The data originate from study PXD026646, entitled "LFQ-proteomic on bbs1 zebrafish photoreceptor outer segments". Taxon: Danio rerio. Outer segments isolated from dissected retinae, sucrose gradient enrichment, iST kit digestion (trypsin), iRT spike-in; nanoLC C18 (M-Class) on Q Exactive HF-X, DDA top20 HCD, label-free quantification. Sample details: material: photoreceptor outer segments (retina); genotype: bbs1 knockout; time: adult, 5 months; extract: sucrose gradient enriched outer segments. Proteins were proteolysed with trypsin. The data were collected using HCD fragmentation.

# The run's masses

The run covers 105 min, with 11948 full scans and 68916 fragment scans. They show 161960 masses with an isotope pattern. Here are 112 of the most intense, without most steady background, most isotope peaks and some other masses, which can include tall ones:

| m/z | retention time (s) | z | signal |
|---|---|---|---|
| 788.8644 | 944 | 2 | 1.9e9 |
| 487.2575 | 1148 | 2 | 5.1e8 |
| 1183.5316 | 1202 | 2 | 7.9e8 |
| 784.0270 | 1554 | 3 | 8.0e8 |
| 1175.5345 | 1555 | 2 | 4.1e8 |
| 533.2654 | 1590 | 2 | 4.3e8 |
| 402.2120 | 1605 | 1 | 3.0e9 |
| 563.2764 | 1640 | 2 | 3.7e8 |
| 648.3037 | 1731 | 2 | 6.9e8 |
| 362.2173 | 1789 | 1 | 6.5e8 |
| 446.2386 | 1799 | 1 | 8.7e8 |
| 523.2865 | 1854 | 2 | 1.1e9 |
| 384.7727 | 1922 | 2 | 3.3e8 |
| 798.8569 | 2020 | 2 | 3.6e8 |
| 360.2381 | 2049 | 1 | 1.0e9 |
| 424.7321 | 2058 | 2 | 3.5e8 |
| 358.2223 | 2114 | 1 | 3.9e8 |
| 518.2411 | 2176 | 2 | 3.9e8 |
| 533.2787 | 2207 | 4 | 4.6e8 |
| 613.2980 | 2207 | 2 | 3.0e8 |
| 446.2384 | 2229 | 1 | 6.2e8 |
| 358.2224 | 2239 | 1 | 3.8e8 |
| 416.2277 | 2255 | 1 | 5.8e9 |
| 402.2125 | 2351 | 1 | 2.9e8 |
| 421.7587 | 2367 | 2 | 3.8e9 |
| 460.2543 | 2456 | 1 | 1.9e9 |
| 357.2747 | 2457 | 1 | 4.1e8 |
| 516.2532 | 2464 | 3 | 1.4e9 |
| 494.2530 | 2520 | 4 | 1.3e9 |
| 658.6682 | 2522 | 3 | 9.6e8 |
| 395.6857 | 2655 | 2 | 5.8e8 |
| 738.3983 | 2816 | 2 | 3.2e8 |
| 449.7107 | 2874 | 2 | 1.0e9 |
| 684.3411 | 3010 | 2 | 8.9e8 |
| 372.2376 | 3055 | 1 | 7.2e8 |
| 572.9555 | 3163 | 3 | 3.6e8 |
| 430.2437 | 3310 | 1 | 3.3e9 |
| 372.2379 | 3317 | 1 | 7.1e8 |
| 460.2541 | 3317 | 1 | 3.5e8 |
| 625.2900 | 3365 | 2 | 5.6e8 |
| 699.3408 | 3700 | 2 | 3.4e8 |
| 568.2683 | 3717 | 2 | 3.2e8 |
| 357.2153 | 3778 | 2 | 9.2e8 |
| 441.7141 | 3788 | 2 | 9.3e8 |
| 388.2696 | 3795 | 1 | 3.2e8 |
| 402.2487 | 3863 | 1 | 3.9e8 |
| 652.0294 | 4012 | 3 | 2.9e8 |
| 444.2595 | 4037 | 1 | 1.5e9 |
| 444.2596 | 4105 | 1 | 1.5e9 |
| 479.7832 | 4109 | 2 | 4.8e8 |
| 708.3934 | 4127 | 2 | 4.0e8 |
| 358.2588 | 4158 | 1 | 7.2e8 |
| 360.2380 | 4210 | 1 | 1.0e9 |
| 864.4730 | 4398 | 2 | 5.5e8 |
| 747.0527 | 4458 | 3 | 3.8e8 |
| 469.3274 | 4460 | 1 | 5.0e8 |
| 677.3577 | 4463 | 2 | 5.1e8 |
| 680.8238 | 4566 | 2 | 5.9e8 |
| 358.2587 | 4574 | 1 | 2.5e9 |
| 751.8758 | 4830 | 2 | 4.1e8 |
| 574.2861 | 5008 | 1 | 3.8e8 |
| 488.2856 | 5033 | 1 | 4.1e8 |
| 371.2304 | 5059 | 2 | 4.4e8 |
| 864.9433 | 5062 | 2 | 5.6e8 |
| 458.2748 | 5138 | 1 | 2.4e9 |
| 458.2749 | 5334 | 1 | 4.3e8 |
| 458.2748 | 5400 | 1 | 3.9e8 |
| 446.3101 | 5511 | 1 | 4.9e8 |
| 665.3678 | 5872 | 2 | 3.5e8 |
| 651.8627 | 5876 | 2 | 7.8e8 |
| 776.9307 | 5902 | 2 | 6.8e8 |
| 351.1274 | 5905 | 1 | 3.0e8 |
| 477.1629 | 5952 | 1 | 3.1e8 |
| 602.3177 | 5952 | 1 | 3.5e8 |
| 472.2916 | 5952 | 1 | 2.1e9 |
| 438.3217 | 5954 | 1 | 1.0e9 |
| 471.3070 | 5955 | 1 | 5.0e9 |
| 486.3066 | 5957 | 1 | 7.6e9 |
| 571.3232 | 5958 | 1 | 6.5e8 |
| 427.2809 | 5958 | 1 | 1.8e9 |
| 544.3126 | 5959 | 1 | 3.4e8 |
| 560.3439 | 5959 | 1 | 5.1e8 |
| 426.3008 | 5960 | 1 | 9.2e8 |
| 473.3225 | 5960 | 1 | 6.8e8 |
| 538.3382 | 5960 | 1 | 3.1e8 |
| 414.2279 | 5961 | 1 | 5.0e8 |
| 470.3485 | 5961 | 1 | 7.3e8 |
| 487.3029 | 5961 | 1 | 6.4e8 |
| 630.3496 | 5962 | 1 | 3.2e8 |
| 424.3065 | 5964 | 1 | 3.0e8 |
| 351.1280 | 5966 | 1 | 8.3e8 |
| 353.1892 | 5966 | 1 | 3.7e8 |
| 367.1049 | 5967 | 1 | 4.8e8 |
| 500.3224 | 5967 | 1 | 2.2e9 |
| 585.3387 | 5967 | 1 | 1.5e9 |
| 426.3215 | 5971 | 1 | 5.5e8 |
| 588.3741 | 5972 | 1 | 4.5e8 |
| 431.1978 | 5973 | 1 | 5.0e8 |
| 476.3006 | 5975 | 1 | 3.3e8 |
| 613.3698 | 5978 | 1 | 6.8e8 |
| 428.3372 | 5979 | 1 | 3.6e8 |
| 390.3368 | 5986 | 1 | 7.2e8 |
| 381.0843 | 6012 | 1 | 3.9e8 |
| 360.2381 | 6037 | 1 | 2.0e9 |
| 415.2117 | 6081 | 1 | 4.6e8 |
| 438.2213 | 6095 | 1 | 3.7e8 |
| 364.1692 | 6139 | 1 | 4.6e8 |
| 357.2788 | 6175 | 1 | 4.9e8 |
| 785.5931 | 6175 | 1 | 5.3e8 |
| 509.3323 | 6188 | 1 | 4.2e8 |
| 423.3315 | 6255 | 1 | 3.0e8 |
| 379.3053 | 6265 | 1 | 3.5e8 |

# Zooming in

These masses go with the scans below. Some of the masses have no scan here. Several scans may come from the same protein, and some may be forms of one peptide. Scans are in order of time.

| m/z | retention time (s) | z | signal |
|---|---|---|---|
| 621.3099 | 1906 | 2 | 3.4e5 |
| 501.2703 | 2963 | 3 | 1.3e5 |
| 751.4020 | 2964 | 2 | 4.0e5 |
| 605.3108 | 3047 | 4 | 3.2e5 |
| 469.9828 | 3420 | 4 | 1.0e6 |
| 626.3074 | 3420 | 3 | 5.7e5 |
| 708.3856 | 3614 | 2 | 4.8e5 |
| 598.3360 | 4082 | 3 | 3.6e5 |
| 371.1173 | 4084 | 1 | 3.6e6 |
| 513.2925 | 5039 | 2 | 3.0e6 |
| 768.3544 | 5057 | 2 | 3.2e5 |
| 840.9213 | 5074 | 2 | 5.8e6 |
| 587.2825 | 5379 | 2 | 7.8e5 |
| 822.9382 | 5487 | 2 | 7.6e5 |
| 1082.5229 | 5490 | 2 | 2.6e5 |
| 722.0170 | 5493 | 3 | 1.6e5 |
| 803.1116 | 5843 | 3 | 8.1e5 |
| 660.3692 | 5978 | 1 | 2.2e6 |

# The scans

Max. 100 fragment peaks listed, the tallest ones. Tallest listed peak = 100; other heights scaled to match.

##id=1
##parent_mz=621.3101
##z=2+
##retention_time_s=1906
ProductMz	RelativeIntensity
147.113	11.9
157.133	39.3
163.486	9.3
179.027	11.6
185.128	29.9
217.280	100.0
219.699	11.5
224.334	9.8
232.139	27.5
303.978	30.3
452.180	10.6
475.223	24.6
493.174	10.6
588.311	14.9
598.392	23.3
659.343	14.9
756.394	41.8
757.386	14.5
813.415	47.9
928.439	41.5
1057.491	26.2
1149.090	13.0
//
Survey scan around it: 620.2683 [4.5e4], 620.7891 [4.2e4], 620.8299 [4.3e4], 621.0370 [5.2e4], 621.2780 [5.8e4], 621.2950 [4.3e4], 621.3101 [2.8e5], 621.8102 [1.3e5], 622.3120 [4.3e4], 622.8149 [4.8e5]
Interpreted peaks:
* 157.133 = a2
* 185.128 = b2
* 232.139 = y2
* 475.223 = y4
* 588.311 = y5
* 659.343 = y6
* 756.394 = y7
* 813.415 = y8
* 928.439 = y9
* 1057.491 = y10
Proposed sequence: LAEDGPALQDGR [0.99]
From: Membrane-associated guanylate kinase, WW and PDZ domain-containing protein 3 isoform X1 (magi3b, A0AC58JVU9)

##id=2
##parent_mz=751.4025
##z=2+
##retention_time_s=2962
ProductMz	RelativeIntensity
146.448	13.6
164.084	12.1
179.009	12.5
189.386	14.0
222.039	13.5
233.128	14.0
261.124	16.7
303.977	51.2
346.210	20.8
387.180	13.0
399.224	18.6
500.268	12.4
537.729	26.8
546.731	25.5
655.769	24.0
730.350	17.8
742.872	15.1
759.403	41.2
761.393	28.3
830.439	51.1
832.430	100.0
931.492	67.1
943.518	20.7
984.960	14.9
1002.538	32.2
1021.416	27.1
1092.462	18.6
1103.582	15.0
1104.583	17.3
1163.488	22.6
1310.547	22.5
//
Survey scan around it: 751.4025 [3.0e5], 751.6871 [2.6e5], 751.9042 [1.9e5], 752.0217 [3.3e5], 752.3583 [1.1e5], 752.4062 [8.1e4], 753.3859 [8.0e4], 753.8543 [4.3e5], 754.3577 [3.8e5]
Interpreted peaks:
* 399.224 = b4
* 500.268 = b5
* 761.393 = y6
* 832.430 = y7
* 931.492 = y8
* 1002.538 = y9
* 1103.582 = y10
* 1104.583 = y10 iso1
Proposed sequence: LGLDTAVATQTQQR [0.90]
From: Membrane-associated guanylate kinase, WW and PDZ domain-containing protein 3 isoform X1 (magi3b, A0AC58JVU9)

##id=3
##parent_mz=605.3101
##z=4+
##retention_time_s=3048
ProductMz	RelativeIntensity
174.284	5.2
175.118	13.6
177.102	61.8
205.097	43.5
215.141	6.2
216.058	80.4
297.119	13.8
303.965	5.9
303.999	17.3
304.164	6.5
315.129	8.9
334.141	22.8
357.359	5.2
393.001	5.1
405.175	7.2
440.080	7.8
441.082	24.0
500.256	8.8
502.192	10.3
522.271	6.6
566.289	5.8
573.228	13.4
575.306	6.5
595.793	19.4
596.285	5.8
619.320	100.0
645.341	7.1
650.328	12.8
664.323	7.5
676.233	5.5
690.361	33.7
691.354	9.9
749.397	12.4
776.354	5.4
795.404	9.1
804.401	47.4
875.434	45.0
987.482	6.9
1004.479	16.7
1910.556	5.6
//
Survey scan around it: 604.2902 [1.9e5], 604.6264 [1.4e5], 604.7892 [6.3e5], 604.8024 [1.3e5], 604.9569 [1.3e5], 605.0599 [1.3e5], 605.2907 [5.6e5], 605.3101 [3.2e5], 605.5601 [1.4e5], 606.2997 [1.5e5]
Interpreted peaks:
* 175.118 = y1
* 500.256 = y4
* 522.271 = b5
* 650.328 = b6
* 664.323 = y12++
* 749.397 = b7
Proposed sequence: IHVGDQVVEINGEQTQGISHTR isolated at M+1 [0.90]
From: Membrane-associated guanylate kinase, WW and PDZ domain-containing protein 3 isoform X1 (magi3b, A0AC58JVU9)

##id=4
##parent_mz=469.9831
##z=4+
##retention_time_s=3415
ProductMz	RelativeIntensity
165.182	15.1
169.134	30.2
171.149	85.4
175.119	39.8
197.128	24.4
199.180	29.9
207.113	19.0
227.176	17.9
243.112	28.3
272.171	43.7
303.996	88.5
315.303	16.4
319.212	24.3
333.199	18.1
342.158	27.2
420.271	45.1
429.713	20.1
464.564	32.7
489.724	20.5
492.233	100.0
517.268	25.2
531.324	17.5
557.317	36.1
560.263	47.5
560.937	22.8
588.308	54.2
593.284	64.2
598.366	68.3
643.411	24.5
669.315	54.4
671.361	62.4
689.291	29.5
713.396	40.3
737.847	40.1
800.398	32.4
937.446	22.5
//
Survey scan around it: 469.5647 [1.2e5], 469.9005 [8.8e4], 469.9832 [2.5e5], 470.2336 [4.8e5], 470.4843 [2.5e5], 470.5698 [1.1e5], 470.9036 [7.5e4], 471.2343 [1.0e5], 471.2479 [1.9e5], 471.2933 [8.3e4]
Interpreted peaks:
* 169.134 = internal-VP-CO
* 171.149 = a2
* 175.119 = y1
* 197.128 = internal-VP
* 272.171 = y2
* 342.158 = internal-GFH
* 492.233 = y12+++
* 557.317 = y4
* 560.263 = y14+++
* 593.284 = y15+++
* 669.315 = y11++
* 671.361 = y5
* 737.847 = y12++
* 800.398 = y6
Proposed sequence: VVGFHGDVEHENWVPR [0.99]
From: Soluble calcium-activated nucleotidase 1 (cant1b, A0A8M3AXZ6)

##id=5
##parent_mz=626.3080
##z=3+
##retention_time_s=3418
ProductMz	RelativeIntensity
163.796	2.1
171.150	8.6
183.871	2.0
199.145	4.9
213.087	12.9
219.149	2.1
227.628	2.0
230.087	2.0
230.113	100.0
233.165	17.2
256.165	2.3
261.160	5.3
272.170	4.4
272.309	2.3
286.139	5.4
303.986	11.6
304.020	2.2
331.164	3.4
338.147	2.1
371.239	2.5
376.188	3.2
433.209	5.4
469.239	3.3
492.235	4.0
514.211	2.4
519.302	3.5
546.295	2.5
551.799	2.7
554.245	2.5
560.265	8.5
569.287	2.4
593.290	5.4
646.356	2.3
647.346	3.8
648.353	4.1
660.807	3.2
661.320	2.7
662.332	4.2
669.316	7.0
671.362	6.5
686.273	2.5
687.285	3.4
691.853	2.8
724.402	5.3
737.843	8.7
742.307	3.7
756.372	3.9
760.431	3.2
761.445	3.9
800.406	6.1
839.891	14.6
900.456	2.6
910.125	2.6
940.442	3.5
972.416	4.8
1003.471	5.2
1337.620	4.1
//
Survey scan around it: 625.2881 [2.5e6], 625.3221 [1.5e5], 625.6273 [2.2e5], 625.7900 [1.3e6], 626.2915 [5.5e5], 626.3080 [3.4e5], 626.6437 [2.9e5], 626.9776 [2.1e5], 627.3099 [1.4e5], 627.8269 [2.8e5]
The same neutral mass as scan 4, in a different charge state and at about the same time. Recurring here: scan 4's y2, y5, y6, y11++, y12++ and y14+++.
Interpreted peaks:
* 171.150 = a2
* 199.145 = b2
* 256.165 = b3
* 272.170 = y2
* 371.239 = y3
* 469.239 = y7++
* 560.265 = y14+++
* 660.807 = b12++
* 669.316 = y11++
* 671.362 = y5
* 737.843 = y12++
* 800.406 = y6
* 839.891 = y14++
* 940.442 = b9
* 1337.620 = y11
Proposed sequence: VVGFHGDVEHENWVPR [0.99]
From: Soluble calcium-activated nucleotidase 1 (cant1b, A0A8M3AXZ6)

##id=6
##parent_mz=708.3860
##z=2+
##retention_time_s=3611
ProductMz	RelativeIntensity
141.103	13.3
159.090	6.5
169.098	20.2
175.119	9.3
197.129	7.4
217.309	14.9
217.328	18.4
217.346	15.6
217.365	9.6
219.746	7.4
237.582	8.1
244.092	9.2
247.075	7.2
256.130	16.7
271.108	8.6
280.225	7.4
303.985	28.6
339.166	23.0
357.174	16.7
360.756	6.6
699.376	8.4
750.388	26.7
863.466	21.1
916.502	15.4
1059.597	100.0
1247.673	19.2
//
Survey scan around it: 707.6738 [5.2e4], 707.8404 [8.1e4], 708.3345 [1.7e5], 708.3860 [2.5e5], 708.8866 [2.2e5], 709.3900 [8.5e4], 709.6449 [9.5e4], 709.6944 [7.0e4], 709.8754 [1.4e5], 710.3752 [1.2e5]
Interpreted peaks:
* 141.103 = a2
* 169.098 = b2
* 175.119 = y1
* 197.129 = internal-PV
* 256.130 = b3
* 339.166 = b4-H2O
* 357.174 = b4
* 699.376 = p-H2O++
* 750.388 = y7
* 863.466 = y8
* 1059.597 = y10
* 1247.673 = y12
Proposed sequence: PASTPVIFSGGQVR [0.90]
From: Poly(RC)-binding protein 3 isoform X1 (pcbp3, A0A8M9Q4K7)

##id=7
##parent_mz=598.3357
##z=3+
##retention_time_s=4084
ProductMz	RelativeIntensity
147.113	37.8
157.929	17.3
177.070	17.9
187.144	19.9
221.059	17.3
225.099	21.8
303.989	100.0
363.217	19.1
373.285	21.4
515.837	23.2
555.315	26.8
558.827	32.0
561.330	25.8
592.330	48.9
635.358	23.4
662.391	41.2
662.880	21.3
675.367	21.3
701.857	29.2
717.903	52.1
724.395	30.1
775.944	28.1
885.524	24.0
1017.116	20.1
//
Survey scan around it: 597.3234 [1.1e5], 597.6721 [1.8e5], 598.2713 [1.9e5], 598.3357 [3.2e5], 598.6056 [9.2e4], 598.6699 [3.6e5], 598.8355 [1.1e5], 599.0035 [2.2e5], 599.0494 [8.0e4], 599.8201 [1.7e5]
Interpreted peaks:
* 147.113 = y1
* 187.144 = y3++
* 225.099 = b2-H2O
* 373.285 = y3
* 555.315 = y10++
* 592.330 = p-H2O+++
* 662.391 = y12++
* 701.857 = b13-H2O++
* 717.903 = y13-NH3++
* 775.944 = y14++
* 885.524 = y8
Proposed sequence: QNVQTLSHAQVVDILK [0.70] or something unlisted [0.30]
From: Membrane-associated guanylate kinase, WW and PDZ domain-containing protein 3 isoform X1 (magi3b, A0AC58JVU9), if the peptide is right

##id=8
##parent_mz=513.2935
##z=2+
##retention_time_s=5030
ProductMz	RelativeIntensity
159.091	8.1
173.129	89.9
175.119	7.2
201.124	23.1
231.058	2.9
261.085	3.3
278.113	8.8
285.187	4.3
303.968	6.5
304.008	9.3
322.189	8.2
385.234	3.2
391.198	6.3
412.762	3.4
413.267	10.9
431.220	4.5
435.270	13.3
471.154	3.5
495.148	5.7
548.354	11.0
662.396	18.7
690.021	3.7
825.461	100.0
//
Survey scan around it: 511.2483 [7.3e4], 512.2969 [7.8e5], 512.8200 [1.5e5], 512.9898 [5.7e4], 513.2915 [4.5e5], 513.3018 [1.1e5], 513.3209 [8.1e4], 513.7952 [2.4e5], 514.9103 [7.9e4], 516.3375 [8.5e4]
Interpreted peaks:
* 173.129 = a2
* 175.119 = y1
* 201.124 = b2
* 278.113 = internal-YN
* 322.189 = y2
* 391.198 = internal-YNL
* 435.270 = y3
* 548.354 = y4
* 662.396 = y5
* 825.461 = y6
Proposed sequence: TVYNLLFR [0.99]
From: Complex III subunit 9 (uqcr10, A0A0G2L2Q2)

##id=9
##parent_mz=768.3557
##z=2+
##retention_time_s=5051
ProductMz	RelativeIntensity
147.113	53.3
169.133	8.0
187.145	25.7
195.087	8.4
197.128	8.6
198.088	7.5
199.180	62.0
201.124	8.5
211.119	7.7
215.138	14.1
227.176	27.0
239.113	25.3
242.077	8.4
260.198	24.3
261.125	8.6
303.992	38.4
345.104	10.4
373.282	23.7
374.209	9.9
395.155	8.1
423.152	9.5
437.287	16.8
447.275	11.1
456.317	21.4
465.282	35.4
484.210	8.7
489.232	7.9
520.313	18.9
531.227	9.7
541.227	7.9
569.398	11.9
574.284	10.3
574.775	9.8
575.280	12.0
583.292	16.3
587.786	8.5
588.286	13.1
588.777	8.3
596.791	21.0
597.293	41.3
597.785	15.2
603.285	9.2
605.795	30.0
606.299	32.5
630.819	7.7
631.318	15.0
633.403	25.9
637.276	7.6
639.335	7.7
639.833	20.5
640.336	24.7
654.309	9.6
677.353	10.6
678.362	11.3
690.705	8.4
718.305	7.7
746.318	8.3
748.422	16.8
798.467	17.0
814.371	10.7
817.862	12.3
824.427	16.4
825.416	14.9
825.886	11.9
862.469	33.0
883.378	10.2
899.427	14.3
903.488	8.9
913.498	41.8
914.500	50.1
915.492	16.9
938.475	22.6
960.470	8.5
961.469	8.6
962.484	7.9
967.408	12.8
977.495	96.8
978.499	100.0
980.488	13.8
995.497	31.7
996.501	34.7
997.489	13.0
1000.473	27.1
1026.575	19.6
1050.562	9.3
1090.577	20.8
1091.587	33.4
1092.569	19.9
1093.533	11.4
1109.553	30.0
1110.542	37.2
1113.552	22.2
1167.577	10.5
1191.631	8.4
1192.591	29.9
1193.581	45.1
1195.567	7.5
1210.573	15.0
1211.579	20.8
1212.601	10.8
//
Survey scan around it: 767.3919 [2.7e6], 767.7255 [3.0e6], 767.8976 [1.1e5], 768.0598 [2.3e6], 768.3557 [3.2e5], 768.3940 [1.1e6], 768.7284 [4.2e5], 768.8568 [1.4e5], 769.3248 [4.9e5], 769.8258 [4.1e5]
Interpreted peaks:
* 242.077 = b3-H2O
* 395.155 = a4
* 423.152 = b4
* 637.276 = b6
* 899.427 = y7
* 1000.473 = y8
* 1113.552 = y9
Proposed sequence: DSGYLTYDEFLGR [0.90]
From: RING finger protein 141 (rnf141, Q6IV56)

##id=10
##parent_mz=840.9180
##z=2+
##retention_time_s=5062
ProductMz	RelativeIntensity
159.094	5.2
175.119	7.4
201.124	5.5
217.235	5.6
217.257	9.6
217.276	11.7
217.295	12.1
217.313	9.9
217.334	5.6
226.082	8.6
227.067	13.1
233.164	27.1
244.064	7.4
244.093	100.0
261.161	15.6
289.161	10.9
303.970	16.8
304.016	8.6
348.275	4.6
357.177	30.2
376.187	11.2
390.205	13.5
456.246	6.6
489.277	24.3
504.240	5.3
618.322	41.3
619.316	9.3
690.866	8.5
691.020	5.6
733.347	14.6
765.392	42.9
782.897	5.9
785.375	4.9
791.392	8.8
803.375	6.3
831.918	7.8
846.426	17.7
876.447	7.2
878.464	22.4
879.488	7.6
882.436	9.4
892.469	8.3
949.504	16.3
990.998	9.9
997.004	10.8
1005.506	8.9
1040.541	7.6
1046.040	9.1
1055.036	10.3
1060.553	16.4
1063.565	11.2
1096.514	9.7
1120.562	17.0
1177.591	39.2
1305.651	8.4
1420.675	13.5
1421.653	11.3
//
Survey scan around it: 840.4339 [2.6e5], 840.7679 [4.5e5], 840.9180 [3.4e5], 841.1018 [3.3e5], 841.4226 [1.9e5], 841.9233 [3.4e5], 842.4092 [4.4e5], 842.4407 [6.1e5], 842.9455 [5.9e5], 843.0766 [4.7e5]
Interpreted peaks:
* 175.119 = y1
* 201.124 = internal-SI
* 233.164 = a2
* 244.093 = internal-DQ
* 261.161 = b2
* 289.161 = y2
* 376.187 = b3
* 489.277 = y4
* 504.240 = b4
* 618.322 = y5
* 765.392 = y6
* 803.375 = b8
* 831.918 = p-H2O++
* 878.464 = y7
* 949.504 = y8
* 1063.565 = y9
* 1120.562 = y10
* 1177.591 = y11
* 1305.651 = y12
* 1420.675 = y13
Proposed sequence: LFDQGGNALFESINR [0.99]
From: Complex III subunit 9 (uqcr10, A0A0G2L2Q2)

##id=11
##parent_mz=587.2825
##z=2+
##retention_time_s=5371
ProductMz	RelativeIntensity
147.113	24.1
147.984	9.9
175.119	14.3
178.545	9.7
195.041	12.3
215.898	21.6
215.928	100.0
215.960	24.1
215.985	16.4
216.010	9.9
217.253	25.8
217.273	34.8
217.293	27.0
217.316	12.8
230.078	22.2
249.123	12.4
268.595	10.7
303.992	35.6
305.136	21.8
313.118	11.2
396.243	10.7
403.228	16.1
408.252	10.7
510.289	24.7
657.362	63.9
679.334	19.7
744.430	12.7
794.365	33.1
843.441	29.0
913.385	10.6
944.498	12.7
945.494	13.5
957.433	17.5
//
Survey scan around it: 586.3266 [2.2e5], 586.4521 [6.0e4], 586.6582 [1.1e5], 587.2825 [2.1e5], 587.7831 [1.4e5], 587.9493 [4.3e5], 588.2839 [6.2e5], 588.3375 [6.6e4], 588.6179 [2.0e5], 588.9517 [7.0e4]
Interpreted peaks:
* 147.113 = y1
* 230.078 = b2
* 313.118 = b3-H2O
* 510.289 = y4
* 657.362 = y5
* 843.441 = y6
* 944.498 = y7
* 945.494 = y7 iso1
Proposed sequence: DNTWFSYLK [0.99]
From: Soluble calcium-activated nucleotidase 1 (cant1b, A0A8M3AXZ6)

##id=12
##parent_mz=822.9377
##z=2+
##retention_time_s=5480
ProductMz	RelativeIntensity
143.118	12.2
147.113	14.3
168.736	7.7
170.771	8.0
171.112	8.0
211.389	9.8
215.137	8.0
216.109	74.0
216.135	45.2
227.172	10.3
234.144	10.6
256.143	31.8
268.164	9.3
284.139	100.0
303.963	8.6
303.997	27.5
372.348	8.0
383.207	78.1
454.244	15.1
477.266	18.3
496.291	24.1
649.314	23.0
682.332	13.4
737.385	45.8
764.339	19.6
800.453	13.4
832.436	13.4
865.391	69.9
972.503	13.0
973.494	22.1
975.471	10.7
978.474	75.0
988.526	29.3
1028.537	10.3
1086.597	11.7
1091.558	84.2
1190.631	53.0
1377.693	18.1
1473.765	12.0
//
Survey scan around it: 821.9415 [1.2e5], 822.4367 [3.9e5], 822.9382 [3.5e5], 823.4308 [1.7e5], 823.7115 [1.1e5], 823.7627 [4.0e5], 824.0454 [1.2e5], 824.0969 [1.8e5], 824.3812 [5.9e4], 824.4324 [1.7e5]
Interpreted peaks:
* 143.118 = a2
* 147.113 = y1
* 171.112 = b2
* 215.137 = internal-LT
* 216.135 = y2-H2O
* 234.144 = y2
* 256.143 = internal-PW-CO
* 268.164 = b3
* 284.139 = internal-PW
* 383.207 = internal-VPW
* 454.244 = b4
* 477.266 = y5
* 496.291 = internal-PWVI
* 649.314 = y7
* 737.385 = y14++
* 764.339 = y8
* 865.391 = y9
* 978.474 = y10
* 1091.558 = y11
* 1190.631 = y12
* 1473.765 = y14
Proposed sequence: AVPWVILTDGDGSVSK isolated at M+1 [0.99]
From: Soluble calcium-activated nucleotidase 1 (cant1b, A0A8M3AXZ6)

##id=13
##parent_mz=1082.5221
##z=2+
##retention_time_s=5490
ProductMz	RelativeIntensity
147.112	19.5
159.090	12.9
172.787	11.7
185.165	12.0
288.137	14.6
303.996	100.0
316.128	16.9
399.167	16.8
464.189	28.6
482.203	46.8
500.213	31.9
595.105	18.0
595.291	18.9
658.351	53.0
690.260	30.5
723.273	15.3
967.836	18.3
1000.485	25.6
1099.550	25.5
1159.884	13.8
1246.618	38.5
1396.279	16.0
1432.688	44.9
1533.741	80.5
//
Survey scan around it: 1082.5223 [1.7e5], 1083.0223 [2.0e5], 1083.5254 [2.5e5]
Interpreted peaks:
* 147.112 = y1
* 159.090 = immonium W
* 288.137 = a2
* 316.128 = b2
* 399.167 = b3-H2O
* 500.213 = b4-H2O
* 658.351 = y5
* 1000.485 = y8
* 1099.550 = y9
* 1246.618 = y10
* 1432.688 = y12
* 1533.741 = y13
Proposed sequence: EWTTITGEFVNNNPEWVK [0.90]
From: Soluble calcium-activated nucleotidase 1 (cant1b, A0A8M3AXZ6)

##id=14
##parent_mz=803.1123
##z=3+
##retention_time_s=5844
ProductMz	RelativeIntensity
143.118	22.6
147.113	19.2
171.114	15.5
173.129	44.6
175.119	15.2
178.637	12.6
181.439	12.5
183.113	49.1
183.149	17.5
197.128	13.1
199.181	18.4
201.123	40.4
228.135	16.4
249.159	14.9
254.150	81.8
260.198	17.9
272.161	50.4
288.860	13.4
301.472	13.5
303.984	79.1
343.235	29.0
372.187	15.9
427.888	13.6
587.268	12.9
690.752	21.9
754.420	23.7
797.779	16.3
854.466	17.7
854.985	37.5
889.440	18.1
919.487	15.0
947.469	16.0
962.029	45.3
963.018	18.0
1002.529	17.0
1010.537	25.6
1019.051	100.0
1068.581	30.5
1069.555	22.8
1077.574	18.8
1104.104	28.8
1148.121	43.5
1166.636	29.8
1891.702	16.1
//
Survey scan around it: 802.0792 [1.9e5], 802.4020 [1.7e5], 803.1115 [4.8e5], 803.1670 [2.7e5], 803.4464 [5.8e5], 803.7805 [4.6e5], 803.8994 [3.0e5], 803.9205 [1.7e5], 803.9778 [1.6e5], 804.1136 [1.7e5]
Interpreted peaks:
* 143.118 = internal-AV-CO
* 147.113 = y1
* 171.114 = internal-AV
* 173.129 = a2
* 183.113 = b2-H2O
* 201.123 = b2
* 228.135 = internal-VQ
* 254.150 = b3-H2O
* 260.198 = y2
* 272.161 = b3
* 372.187 = internal-SAVN
* 754.420 = y13++
* 962.029 = y17++
* 1010.537 = y18-NH3++
* 1019.051 = y18++
* 1068.581 = y19++
* 1104.104 = y20++
* 1166.636 = y10
Proposed sequence: ISAVNSQSIVELSHNDIVQLIK [0.90]
From: Membrane-associated guanylate kinase, WW and PDZ domain-containing protein 3 isoform X1 (magi3b, A0AC58JVU9)

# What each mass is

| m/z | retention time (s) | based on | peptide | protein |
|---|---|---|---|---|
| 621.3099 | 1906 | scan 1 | LAEDGPALQDGR | magi3b |
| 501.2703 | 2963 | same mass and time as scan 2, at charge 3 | LGLDTAVATQTQQR | magi3b |
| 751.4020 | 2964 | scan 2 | LGLDTAVATQTQQR | magi3b |
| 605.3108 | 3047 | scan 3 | IHVGDQVVEINGEQTQGISHTR isolated at M+1 | magi3b |
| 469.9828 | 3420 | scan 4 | VVGFHGDVEHENWVPR | cant1b |
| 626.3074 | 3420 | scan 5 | VVGFHGDVEHENWVPR | cant1b |
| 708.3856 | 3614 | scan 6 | PASTPVIFSGGQVR | pcbp3 |
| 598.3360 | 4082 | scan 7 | QNVQTLSHAQVVDILK (uncertain) | magi3b, if the peptide is right |
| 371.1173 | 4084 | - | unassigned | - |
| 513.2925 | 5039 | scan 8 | TVYNLLFR | uqcr10 |
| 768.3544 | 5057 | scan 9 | DSGYLTYDEFLGR | rnf141 |
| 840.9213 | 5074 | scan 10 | LFDQGGNALFESINR | uqcr10 |
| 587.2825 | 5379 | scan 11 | DNTWFSYLK | cant1b |
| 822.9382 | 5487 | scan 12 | AVPWVILTDGDGSVSK isolated at M+1 | cant1b |
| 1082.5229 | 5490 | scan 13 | EWTTITGEFVNNNPEWVK | cant1b |
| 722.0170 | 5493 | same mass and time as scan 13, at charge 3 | EWTTITGEFVNNNPEWVK | cant1b |
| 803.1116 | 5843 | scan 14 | ISAVNSQSIVELSHNDIVQLIK | magi3b |
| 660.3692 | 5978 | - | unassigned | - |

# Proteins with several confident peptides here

- Scans 1, 2, 3 and 14: 4 peptides of Membrane-associated guanylate kinase, WW and PDZ domain-containing protein 3 isoform X1 (magi3b, A0AC58JVU9). These scans cover residues 375-388, 914-935 and 1039-1072 of its 1406 residues. Scan 7 may belong here too.
- Scans 4, 5, 11, 12 and 13: 4 peptides of Soluble calcium-activated nucleotidase 1 (cant1b, A0A8M3AXZ6). These scans cover residues 133-141, 206-221 and 243-276 of its 412 residues.
- Scans 8 and 10: 2 peptides of Complex III subunit 9 (uqcr10, A0A0G2L2Q2). These scans cover residues 6-13 and 32-46 of its 62 residues.